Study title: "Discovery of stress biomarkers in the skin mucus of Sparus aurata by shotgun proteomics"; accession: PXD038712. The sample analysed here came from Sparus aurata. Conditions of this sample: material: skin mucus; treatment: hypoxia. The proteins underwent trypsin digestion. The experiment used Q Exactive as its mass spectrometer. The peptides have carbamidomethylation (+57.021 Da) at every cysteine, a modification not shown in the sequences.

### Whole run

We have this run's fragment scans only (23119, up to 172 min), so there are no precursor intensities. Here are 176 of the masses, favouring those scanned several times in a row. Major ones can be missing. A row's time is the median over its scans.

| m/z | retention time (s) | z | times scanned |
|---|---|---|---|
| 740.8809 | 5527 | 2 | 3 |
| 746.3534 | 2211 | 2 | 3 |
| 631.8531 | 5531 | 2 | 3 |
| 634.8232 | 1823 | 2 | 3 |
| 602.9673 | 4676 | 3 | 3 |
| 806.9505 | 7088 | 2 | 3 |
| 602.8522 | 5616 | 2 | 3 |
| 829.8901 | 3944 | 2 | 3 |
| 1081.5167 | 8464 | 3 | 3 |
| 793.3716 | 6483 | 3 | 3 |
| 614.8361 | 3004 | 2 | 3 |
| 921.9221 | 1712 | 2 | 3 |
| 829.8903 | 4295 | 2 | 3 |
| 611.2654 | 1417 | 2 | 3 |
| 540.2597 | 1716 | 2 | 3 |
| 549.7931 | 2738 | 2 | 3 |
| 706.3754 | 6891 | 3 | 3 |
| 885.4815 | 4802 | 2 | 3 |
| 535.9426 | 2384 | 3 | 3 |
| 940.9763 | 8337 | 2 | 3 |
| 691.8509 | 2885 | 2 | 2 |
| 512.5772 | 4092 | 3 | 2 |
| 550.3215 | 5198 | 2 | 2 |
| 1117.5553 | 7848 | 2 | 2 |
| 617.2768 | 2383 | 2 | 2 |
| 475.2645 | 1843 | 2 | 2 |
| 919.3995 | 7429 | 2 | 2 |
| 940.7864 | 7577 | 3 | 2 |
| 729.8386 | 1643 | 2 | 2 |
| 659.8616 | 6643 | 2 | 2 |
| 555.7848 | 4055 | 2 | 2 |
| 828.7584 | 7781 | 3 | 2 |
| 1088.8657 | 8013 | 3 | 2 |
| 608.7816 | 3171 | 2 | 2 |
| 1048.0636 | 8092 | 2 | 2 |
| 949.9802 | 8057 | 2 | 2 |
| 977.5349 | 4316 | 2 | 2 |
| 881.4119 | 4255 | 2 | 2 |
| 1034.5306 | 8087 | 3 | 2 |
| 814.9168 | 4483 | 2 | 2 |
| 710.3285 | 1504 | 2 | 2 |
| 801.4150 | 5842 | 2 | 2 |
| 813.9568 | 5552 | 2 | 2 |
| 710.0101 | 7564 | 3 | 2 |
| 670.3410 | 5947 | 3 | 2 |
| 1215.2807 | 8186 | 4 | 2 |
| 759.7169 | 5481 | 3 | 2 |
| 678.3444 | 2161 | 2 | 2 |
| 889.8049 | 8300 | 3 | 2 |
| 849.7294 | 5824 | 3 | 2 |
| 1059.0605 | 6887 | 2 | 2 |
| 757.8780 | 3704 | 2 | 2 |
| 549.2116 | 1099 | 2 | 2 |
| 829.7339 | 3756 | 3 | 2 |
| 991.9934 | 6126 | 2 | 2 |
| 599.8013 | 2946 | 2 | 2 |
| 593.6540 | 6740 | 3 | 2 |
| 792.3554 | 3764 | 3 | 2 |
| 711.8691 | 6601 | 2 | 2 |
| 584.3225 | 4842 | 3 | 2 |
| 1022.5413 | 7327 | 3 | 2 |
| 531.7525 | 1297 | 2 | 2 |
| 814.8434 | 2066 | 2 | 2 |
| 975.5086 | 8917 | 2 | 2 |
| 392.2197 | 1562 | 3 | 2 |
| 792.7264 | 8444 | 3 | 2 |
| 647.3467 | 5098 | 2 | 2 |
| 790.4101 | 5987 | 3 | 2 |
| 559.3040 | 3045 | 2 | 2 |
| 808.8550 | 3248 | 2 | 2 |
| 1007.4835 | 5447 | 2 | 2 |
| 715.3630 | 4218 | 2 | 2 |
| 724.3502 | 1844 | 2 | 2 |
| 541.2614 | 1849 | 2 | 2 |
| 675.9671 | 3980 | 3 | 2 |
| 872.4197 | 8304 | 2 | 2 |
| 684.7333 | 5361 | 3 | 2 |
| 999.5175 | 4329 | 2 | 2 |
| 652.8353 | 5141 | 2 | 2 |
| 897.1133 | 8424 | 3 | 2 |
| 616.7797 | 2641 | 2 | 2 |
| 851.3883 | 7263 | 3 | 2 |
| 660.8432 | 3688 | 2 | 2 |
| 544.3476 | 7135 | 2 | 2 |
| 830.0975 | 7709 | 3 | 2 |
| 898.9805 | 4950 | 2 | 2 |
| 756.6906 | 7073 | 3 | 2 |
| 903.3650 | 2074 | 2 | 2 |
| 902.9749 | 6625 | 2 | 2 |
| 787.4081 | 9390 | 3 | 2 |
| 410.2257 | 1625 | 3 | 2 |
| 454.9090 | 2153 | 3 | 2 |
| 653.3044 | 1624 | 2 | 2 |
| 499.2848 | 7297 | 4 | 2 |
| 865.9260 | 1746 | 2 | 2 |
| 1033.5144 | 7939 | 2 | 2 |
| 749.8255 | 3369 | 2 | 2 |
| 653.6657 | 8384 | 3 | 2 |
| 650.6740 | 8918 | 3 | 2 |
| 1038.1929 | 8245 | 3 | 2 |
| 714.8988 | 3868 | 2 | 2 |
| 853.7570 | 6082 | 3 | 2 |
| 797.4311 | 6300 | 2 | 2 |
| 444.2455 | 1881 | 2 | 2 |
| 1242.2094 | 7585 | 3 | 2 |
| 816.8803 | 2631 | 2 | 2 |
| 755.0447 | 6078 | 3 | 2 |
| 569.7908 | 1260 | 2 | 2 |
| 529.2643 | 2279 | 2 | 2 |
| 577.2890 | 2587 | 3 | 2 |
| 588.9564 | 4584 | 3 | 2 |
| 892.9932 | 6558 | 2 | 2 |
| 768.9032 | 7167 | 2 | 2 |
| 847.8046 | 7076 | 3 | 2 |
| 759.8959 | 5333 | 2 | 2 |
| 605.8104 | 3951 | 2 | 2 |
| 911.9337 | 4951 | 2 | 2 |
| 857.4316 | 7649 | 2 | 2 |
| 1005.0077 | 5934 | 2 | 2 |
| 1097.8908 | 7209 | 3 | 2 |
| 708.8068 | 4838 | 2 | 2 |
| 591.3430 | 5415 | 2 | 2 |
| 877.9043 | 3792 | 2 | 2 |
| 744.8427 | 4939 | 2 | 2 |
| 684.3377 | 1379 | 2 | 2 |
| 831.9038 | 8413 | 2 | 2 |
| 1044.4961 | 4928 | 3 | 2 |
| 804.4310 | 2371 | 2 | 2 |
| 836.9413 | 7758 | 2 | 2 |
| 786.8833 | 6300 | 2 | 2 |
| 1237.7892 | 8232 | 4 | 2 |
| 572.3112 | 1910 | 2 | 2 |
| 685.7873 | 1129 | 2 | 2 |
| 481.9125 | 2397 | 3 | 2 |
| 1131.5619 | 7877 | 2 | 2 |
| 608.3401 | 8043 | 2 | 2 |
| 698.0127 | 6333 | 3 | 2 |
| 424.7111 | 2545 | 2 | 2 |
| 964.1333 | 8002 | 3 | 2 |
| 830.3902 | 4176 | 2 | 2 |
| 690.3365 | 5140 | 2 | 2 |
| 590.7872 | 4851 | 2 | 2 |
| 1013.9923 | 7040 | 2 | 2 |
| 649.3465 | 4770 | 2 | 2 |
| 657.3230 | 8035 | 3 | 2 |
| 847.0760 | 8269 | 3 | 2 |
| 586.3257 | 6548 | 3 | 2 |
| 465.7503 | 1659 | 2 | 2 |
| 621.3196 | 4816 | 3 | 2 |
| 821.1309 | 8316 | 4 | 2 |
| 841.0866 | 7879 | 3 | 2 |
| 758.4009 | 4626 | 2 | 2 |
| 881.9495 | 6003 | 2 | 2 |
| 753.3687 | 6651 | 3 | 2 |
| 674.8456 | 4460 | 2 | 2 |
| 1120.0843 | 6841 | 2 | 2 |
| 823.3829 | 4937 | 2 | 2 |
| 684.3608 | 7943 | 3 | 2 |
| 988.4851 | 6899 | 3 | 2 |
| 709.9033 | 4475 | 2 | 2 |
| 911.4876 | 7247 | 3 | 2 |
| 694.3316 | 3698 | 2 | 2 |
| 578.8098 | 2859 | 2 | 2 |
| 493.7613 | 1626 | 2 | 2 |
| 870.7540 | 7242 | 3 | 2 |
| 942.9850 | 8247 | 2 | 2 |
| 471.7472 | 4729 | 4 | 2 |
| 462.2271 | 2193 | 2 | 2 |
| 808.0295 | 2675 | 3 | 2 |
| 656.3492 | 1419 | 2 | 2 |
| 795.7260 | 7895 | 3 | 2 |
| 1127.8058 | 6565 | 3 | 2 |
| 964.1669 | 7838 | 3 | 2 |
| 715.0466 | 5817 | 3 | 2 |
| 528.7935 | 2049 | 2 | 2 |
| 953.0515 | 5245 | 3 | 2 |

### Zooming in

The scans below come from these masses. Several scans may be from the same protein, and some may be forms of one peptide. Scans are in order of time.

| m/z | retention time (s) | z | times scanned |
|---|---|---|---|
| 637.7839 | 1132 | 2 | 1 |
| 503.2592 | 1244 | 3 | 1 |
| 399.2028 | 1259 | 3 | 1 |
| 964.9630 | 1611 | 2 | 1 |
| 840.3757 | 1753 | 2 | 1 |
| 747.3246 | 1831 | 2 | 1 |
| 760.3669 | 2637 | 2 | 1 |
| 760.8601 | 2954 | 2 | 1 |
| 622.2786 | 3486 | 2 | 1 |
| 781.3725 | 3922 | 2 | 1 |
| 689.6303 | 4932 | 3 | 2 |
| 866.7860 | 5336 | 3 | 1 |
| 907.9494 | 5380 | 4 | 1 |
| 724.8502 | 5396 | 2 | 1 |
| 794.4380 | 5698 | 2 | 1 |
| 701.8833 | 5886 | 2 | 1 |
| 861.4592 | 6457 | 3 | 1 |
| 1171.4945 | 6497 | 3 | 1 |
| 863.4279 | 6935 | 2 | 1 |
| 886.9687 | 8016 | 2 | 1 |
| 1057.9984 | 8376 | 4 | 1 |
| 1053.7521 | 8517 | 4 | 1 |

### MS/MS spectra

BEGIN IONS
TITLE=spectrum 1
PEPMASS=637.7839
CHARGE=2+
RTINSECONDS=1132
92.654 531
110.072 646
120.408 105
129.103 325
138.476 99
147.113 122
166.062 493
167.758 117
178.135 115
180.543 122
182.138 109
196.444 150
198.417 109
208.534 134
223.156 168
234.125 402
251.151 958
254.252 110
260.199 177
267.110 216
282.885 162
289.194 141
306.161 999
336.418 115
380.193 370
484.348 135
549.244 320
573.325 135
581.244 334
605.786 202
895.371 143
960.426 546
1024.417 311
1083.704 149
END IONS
Interpreted peaks:
306.161: y2
895.371: y7
1024.417: y8
581.244: y9 2+
251.151: b2
380.193: b3
960.426: y8-CH4SO
549.244: y9-CH4SO 2+
223.156: a2
605.786: parent-CH4SO 2+
267.110: internal HE
110.072: immonium H
Candidate: LHEQQM(ox)ADMR, 90%
Protein: Myosin-9 (MYH9, A0A671YFK1)

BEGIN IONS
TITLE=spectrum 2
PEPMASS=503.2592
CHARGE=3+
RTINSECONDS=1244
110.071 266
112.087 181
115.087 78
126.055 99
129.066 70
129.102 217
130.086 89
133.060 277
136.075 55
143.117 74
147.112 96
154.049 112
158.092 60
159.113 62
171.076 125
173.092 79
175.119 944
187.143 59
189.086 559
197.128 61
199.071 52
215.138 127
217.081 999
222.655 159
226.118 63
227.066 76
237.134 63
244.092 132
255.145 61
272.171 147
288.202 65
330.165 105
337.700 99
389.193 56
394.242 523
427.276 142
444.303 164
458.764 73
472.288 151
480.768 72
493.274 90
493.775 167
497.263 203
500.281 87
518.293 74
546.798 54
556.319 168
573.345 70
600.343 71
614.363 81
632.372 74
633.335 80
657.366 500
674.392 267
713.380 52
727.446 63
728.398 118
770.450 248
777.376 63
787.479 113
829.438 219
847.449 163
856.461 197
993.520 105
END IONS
Interpreted peaks:
175.119: y1
272.171: y2
472.288: y4
600.343: y5
728.398: y6
856.461: y7
993.520: y8
497.263: y8 2+
546.798: y9 2+
244.092: b2
158.092: y1-NH3
255.145: y2-NH3
227.066: b2-NH3
110.071: immonium H
112.087: immonium R-NH3
Candidate: DQTAVHQQQSLPR, 99%
Protein: Kinesin family member 13B (KIF13B, A0A671XLT9)

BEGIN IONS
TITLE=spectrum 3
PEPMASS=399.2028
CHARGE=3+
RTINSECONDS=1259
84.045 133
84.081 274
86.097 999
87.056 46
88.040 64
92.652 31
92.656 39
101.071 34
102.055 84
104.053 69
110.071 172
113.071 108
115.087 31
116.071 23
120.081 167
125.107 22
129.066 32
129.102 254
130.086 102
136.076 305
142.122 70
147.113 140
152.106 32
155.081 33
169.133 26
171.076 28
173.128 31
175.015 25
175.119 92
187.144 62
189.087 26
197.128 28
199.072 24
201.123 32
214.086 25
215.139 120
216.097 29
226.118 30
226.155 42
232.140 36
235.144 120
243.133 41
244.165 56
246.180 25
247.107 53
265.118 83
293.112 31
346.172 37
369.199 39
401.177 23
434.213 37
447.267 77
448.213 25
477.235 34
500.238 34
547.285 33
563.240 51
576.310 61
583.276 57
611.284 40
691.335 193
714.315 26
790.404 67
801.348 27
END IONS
Interpreted peaks:
147.113: y1
447.267: y4
576.310: y5
691.335: y6
346.172: y6 2+
790.404: y7
477.235: y8 2+
243.133: b2
129.102: y1-H2O
130.086: y1-NH3
215.139: a2
265.118: internal EY-CO
293.112: internal EY
84.045: immonium E-H2O
84.081: immonium K-NH3
86.097: immonium L/I
88.040: immonium D
102.055: immonium E
136.076: immonium Y
Candidate: IEYVDESGRK, 99%
Protein: Spliceosome associated factor 1, recruiter of U4/U6.U5 tri-snRNP (sart1, A0A671YAQ5)

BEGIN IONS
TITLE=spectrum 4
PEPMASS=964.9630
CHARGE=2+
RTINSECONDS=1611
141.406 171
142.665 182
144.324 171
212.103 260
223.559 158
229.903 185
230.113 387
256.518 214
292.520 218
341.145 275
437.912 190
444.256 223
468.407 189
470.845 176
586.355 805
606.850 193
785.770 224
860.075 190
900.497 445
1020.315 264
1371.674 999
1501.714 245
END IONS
Interpreted peaks:
586.355: y5
1371.674: y12
230.113: b3
212.103: b3-H2O
341.145: internal PQD
Candidate: ASAAQEPQDSQTEPQTLK, 60%
Protein: DNA (cytosine-5)-methyltransferase (DNMT1, A0A671WWL9), if the peptide is right

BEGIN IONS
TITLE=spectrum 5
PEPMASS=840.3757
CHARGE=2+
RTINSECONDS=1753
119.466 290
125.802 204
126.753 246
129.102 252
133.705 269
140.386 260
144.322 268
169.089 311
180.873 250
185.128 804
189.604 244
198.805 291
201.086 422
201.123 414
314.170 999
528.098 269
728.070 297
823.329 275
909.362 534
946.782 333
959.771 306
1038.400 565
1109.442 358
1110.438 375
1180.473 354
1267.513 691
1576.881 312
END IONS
Interpreted peaks:
909.362: y8
1038.400: y9
1109.442: y10
1180.473: y11
1267.513: y12
185.128: b2
314.170: b3
129.102: y1-H2O
201.086: internal AE
1110.438: y10 isotope
Candidate: IAEVSAAESDCESSPK, 90%
Protein: Niban apoptosis regulator 2a (NIBAN2, A0A671YY42)

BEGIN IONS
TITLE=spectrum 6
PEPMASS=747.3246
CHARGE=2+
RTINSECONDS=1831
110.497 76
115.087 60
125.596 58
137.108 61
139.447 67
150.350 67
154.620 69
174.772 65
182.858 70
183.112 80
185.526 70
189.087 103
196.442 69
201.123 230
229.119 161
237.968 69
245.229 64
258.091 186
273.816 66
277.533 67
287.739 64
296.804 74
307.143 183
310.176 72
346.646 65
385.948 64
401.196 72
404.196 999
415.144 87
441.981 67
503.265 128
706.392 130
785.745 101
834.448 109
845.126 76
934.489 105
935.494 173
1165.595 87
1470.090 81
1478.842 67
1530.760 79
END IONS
Interpreted peaks:
307.143: y2
404.196: y3
503.265: y4
415.144: b4-H2O
189.087: a2
Candidate: DTSEDSEQVVPCK, 90%
Protein: non-specific serine/threonine protein kinase (SLK, A0A671WEK7)

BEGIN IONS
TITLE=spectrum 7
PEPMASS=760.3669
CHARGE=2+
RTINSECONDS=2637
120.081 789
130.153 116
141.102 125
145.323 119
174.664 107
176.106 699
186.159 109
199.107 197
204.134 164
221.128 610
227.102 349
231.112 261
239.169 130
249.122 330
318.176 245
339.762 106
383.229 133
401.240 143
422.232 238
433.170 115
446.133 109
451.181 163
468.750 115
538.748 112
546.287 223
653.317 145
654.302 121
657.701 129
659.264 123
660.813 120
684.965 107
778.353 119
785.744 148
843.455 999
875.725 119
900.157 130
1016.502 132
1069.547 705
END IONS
Interpreted peaks:
204.134: y2
318.176: y3
546.287: y5
843.455: y8
422.232: y8 2+
1069.547: y10
249.122: b2
451.181: b4
231.112: b2-H2O
433.170: b4-H2O
659.264: b6-H2O
221.128: a2
199.107: internal PT
227.102: internal PE
653.317: internal PEPTVE
120.081: immonium F
Candidate: FTSDPEPTVEVNGK, 90%
Protein: Glutathione reductase (GSR, A0A671XW88)

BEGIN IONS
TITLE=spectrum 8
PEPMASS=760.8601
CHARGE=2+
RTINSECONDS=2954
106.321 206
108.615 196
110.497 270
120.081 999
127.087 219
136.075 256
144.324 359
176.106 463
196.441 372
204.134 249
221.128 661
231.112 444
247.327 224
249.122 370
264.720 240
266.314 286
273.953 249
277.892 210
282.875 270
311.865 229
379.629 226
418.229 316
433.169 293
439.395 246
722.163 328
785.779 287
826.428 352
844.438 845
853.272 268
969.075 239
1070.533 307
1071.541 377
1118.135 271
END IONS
Against scan 7, the neutral mass is about 0.99 Da heavier. The peaks in common include that scan's b2 and y2. Shifted by that mass: scan 7's y8 to 844.438, y10 to 1070.533.
Interpreted peaks:
204.134: y2
418.229: y4
844.438: y8
1070.533: y10
249.122: b2
826.428: y8-H2O
231.112: b2-H2O
433.169: b4-H2O
221.128: a2
120.081: immonium F
1071.541: y10 isotope
Candidate: FTSDPEPTVEVN(deam)GK, 85%
Protein: Glutathione reductase (GSR, A0A671XW88)

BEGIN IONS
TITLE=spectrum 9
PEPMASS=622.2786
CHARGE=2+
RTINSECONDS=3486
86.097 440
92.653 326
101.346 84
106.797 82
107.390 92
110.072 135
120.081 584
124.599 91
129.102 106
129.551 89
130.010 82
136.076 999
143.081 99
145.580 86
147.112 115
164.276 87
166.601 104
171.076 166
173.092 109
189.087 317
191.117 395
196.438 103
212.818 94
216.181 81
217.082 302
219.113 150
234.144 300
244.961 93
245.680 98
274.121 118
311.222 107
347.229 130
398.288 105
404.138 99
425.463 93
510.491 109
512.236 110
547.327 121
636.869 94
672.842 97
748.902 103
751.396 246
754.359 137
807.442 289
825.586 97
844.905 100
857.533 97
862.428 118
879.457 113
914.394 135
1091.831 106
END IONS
Interpreted peaks:
147.112: y1
234.144: y2
512.236: y4
754.359: y6
914.394: y7
217.082: b2
129.102: y1-H2O
189.087: a2
86.097: immonium L/I
136.076: immonium Y
Candidate: SELCLEDYSK, 99%
Protein: Myosin-9 (MYH9, A0A671YFK1)

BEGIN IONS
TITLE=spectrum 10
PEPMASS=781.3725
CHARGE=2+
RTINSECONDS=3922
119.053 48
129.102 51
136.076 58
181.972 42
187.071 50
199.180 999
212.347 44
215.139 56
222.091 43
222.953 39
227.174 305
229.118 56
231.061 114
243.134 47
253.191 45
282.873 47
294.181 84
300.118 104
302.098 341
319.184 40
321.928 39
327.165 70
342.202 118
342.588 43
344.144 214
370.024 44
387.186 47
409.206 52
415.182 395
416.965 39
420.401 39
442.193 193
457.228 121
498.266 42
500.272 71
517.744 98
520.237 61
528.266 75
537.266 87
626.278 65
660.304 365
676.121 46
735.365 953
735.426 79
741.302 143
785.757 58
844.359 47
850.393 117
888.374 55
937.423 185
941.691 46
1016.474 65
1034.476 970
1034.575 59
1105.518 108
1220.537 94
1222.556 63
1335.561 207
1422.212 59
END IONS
Interpreted peaks:
294.181: y2
409.206: y3
537.266: y4
735.365: y6
850.393: y7
937.423: y8
1034.476: y9
517.744: y9 2+
1105.518: y10
1220.537: y11
1335.561: y12
227.174: b2
342.202: b3
457.228: b4
528.266: b5
129.102: y1-H2O
520.237: y4-NH3
1016.474: y9-H2O
199.180: a2
500.272: a5
187.071: internal DA
229.118: internal ID
231.061: internal DD
300.118: internal PSD
302.098: internal DDA
327.165: internal PTQ
344.144: internal IDD
415.182: internal IDDA
442.193: internal DPTQ
626.278: internal PSDPTQ
Candidate: IIDDAPSDPTQDFK, 99%
Protein: Ubiquitin carboxyl-terminal hydrolase (USP5, A0A671YFJ7)

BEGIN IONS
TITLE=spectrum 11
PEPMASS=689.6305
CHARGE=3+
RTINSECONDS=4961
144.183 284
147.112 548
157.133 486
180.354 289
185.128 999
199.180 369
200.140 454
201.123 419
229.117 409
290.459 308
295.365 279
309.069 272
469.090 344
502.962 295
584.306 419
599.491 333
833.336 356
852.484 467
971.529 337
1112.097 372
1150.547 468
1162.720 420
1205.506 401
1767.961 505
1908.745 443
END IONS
Interpreted peaks: no ion series assigned
Candidate: no confident match

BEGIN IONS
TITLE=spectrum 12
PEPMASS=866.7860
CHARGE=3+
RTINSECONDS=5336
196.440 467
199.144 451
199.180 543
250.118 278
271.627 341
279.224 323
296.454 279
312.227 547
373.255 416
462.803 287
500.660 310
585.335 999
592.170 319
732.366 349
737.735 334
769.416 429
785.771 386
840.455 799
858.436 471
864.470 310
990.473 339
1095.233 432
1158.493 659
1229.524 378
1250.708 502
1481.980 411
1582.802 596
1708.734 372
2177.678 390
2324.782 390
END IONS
Interpreted peaks:
373.255: y3
585.335: y5
732.366: y6
199.144: b2
312.227: b3
1250.708: b11
769.416: y7-CH4SO
840.455: y8-CH4SO
Candidate: VVILPDRQEVTSEDLATM(ox)PDVVR, 90%
Protein: Ubiquitin carboxyl-terminal hydrolase (USP5, A0A671YFJ7)

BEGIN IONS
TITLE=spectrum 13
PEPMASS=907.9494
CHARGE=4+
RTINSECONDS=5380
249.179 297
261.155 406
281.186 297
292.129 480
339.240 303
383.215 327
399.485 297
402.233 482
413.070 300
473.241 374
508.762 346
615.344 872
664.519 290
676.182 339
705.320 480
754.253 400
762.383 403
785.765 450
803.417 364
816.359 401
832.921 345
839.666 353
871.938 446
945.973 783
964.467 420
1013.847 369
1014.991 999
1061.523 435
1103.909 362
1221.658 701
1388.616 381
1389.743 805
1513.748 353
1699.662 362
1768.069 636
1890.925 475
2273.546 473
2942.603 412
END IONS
Interpreted peaks: no ion series assigned
Candidate: unknown

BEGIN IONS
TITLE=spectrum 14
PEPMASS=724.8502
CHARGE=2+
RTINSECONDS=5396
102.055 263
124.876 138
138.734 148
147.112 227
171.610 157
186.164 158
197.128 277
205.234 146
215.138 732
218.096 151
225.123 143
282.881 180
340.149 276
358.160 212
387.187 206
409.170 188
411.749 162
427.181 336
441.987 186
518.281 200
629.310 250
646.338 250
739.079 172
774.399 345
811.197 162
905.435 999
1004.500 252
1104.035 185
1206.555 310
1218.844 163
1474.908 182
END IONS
Interpreted peaks:
147.112: y1
518.281: y4
646.338: y5
774.399: y6
905.435: y7
1004.500: y8
1206.555: y10
358.160: b3
387.187: y3-H2O
629.310: y5-NH3
225.123: b2-H2O
340.149: b3-H2O
427.181: b4-H2O
102.055: a1
215.138: a2
Candidate: ELDSVMQQLEEK, 99%
Protein: Myosin-9 (MYH9, A0A671YFK1)

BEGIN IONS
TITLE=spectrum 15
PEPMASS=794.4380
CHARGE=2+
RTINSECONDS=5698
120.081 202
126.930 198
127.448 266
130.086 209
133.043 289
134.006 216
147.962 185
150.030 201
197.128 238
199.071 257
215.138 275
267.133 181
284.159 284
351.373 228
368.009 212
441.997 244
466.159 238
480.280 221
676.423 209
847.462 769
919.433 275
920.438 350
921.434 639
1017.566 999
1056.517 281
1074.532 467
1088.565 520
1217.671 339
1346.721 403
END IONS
Interpreted peaks:
847.462: y8
1017.566: y10
1217.671: y12
1346.721: y13
Candidate: QLESLGISLQSSGIR, 90%
Protein: Kinesin family member 13B (KIF13B, A0A671XLT9)

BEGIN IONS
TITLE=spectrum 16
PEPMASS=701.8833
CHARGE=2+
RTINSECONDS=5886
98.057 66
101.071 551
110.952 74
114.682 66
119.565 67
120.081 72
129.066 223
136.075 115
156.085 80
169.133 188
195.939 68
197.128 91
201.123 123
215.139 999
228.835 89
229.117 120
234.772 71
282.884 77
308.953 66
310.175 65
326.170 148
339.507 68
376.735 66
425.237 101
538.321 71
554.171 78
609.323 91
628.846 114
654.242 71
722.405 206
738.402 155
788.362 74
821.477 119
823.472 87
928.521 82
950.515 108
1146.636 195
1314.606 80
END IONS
Interpreted peaks:
310.175: y2
1146.636: y9
628.846: y10-H2O 2+
101.071: a1
120.081: immonium F
136.075: immonium Y
Candidate: QQFLSRVPHYK, 60%
Protein: Potassium channel tetramerization domain containing 14 (KCTD14, A0A671UC57), if the peptide is right

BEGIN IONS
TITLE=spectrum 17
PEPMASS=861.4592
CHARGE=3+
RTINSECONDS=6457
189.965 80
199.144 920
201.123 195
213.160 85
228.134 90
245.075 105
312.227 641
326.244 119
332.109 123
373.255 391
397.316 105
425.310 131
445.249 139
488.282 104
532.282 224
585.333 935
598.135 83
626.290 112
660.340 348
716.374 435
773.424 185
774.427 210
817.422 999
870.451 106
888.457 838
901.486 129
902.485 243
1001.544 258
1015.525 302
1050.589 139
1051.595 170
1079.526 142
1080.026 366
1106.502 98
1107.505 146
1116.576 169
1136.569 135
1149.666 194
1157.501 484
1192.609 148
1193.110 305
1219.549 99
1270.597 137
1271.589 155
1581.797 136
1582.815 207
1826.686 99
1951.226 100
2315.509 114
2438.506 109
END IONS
Compared with scan 12, the neutral mass is about 15.98 Da lighter. Shared peaks include scan 12's b2, b3, y3 and y5. Moved by the same mass: that scan's y6 to 716.374.
Interpreted peaks:
373.255: y3
488.282: y4
585.333: y5
716.374: y6
817.422: y7
888.457: y8
1001.544: y9
1116.576: y10
1079.526: y19 2+
1192.609: y21 2+
199.144: b2
312.227: b3
425.310: b4
1050.589: b9
1149.666: b10
1581.797: b14
870.451: y8-H2O
397.316: a4
201.123: internal VT
213.160: internal VI
245.075: internal ED
326.244: internal VIL
332.109: internal SED
626.290: internal PDRQE
1051.595: b9 isotope
1193.110: y21 2+ isotope
Candidate: VVILPDRQEVTSEDLATMPDVVR, 90%
Protein: Ubiquitin carboxyl-terminal hydrolase (USP5, A0A671YFJ7)

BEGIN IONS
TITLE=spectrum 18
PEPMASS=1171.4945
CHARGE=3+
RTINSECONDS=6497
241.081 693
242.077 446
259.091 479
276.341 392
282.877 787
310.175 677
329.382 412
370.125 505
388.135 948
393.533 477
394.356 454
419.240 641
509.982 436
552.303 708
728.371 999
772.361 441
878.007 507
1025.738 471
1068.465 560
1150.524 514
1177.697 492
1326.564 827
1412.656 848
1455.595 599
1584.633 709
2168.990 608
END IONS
Interpreted peaks:
310.175: y2
552.303: y4
1068.465: y8
1326.564: y10
1455.595: y11
1584.633: y12
419.240: b3
728.371: b6
1412.656: b12
241.081: internal EE-H2O
259.091: internal EE
370.125: internal EEE-H2O
388.135: internal EEE
Candidate: YVRPPDPSEELEEEEEEEEEEEEEELYK, 90%
Protein: ubiquitinyl hydrolase 1 (USP11, A0A671YX24)

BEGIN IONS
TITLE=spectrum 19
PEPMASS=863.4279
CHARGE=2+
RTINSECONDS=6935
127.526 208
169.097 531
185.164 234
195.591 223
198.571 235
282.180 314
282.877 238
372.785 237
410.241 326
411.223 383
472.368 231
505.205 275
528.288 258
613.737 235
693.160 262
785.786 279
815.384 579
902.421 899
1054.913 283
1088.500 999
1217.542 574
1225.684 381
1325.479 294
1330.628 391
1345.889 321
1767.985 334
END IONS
Interpreted peaks:
815.384: y7
902.421: y8
1088.500: y9
1217.542: y10
1330.628: y11
282.180: internal PAL
411.223: internal PALE
Candidate: AGVPALEWSPLEDEGR, 90%
Protein: TBC1 domain family member 15 (TBC1D17, A0A671XIJ7)

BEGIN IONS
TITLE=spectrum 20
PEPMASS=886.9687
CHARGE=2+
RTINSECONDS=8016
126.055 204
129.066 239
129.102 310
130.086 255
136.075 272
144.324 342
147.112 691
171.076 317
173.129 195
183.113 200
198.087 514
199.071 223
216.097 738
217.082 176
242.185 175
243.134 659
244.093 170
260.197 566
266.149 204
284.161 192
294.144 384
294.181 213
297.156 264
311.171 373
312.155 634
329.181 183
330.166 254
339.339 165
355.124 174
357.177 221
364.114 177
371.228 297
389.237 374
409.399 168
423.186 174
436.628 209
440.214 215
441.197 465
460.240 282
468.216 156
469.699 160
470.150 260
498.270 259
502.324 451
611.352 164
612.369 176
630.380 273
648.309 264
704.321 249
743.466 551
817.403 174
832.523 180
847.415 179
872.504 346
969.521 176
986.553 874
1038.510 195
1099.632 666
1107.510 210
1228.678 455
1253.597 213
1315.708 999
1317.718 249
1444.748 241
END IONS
Interpreted peaks:
147.112: y1
260.197: y2
389.237: y3
502.324: y4
630.380: y5
743.466: y6
872.504: y7
986.553: y8
1099.632: y9
1228.678: y10
1315.708: y11
1444.748: y12
216.097: b2
329.181: b3
129.102: y1-H2O
130.086: y1-NH3
242.185: y2-H2O
371.228: y3-H2O
612.369: y5-H2O
969.521: y8-NH3
198.087: b2-H2O
199.071: b2-NH3
311.171: b3-H2O
312.155: b3-NH3
440.214: b4-H2O
441.197: b4-NH3
1253.597: b11-H2O
217.082: internal ES
243.134: internal LE
244.093: internal NE
330.166: internal SLE
357.177: internal ELN
Candidate: QSLESELNELQIELK, 99%
Protein: Myosin-9 (MYH9, A0A671YFK1)

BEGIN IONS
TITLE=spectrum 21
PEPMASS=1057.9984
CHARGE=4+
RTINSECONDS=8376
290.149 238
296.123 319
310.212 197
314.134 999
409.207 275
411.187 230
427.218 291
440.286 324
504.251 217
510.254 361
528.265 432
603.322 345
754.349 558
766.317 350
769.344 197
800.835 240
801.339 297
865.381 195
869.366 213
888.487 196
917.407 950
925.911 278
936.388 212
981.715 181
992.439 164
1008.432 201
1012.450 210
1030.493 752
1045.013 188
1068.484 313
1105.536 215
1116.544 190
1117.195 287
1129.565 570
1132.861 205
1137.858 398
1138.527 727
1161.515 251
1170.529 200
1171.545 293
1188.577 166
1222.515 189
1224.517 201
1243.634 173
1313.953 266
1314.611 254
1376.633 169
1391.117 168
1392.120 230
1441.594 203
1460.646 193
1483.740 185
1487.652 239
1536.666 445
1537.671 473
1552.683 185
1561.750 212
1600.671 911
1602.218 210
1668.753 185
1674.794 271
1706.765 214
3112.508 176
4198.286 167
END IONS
Interpreted peaks:
766.317: y6
865.381: y7
1012.450: y8
1600.671: y13
800.835: y13 2+
869.366: y14 2+
925.911: y15 2+
1068.484: y18 2+
1161.515: y19 2+
1487.652: y25 2+
1137.858: y29 3+
1171.545: y30 3+
290.149: b3
1188.577: b32 3+
1536.666: y13-CH4SO
917.407: y15-NH3 2+
296.123: internal PDT-H2O
310.212: internal PIV
314.134: internal PDT
427.218: internal PDTL
528.265: internal PDTLT
801.339: y13 2+ isotope
1537.671: y13-CH4SO isotope
Candidate: AAFPDTLTPIVQGHTDELWGLDIHPSM(ox)EQFVTCSQDR via the M+1 peak, 80% or AAFPDTLTPIVQ(deam)GHTDELWGLDIHPSM(ox)EQFVTCSQDR, 5%
Protein: EMAP like 2 (EML2, A0A671WED7)

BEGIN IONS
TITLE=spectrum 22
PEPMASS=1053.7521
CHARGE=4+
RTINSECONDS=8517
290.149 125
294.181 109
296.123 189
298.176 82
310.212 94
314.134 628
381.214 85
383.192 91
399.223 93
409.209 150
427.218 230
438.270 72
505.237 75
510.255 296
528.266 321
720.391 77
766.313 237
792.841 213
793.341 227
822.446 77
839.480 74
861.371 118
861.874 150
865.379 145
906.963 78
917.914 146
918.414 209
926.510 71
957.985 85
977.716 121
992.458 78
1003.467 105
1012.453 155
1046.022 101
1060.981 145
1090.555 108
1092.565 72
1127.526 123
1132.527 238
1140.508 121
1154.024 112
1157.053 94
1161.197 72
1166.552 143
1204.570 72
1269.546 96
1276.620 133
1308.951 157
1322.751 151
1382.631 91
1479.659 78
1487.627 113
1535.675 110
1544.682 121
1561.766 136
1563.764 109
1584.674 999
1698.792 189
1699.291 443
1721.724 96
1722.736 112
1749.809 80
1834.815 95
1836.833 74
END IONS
Interpreted peaks:
505.237: y4
766.313: y6
865.379: y7
1012.453: y8
1140.508: y9
1269.546: y10
1487.627: y12
1584.674: y13
792.841: y13 2+
1721.724: y14
861.371: y14 2+
1834.815: y15
917.914: y15 2+
1382.631: y23 2+
1479.659: y25 2+
1132.527: y29 3+
290.149: b3
296.123: internal PDT-H2O
310.212: internal PIV
314.134: internal PDT
399.223: internal GLDI
427.218: internal PDTL
438.270: internal PIVQ
528.266: internal PDTLT
793.341: y13 2+ isotope
861.874: y14 2+ isotope
918.414: y15 2+ isotope
1722.736: y14 isotope
Candidate: AAFPDTLTPIVQGHTDELWGLDIHPSMEQFVTCSQDR, 90%
Protein: EMAP like 2 (EML2, A0A671WED7)

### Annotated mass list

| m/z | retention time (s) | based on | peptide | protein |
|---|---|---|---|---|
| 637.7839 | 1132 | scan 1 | LHEQQM(ox)ADMR | MYH9 |
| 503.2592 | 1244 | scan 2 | DQTAVHQQQSLPR | KIF13B |
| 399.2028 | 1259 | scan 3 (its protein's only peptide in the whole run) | IEYVDESGRK | sart1 (rests on one peptide) |
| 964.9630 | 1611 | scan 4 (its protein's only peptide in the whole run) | ASAAQEPQDSQTEPQTLK (uncertain) | DNMT1, if the peptide is right (rests on one peptide) |
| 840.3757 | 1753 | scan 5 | IAEVSAAESDCESSPK | NIBAN2 |
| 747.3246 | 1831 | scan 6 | DTSEDSEQVVPCK | SLK |
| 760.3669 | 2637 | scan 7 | FTSDPEPTVEVNGK | GSR |
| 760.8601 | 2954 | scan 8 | FTSDPEPTVEVN(deam)GK | GSR |
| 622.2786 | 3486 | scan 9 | SELCLEDYSK | MYH9 |
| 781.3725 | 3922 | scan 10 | IIDDAPSDPTQDFK | USP5 |
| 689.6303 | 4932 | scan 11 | unassigned | - |
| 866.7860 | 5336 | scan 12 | VVILPDRQEVTSEDLATM(ox)PDVVR | USP5 |
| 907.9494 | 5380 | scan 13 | unassigned | - |
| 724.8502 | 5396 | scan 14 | ELDSVMQQLEEK | MYH9 |
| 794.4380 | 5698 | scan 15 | QLESLGISLQSSGIR | KIF13B |
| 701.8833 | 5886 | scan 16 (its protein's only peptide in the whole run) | QQFLSRVPHYK (uncertain) | KCTD14, if the peptide is right (rests on one peptide) |
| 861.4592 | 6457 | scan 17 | VVILPDRQEVTSEDLATMPDVVR | USP5 |
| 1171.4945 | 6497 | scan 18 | YVRPPDPSEELEEEEEEEEEEEEEELYK | USP11 |
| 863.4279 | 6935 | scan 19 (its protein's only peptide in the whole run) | AGVPALEWSPLEDEGR | TBC1D17 (rests on one peptide) |
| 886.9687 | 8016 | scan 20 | QSLESELNELQIELK | MYH9 |
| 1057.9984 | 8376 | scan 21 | AAFPDTLTPIVQGHTDELWGLDIHPSM(ox)EQFVTCSQDR via the M+1 peak (uncertain) | EML2 |
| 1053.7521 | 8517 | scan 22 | AAFPDTLTPIVQGHTDELWGLDIHPSMEQFVTCSQDR | EML2 |

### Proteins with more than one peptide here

- Scans 1, 9, 14 and 20: 4 peptides of Myosin-9 (MYH9, A0A671YFK1). These scans cover residues 295-304, 1186-1195, 1224-1238 and 1397-1408 of its 1960 residues.
- Scans 2 and 15: 2 peptides of Kinesin family member 13B (KIF13B, A0A671XLT9). These scans cover residues 433-447 and 1482-1494 of its 2050 residues.
- Scans 10, 12 and 17: 2 peptides of Ubiquitin carboxyl-terminal hydrolase (USP5, A0A671YFJ7). These scans cover residues 119-141 and 358-371 of its 847 residues.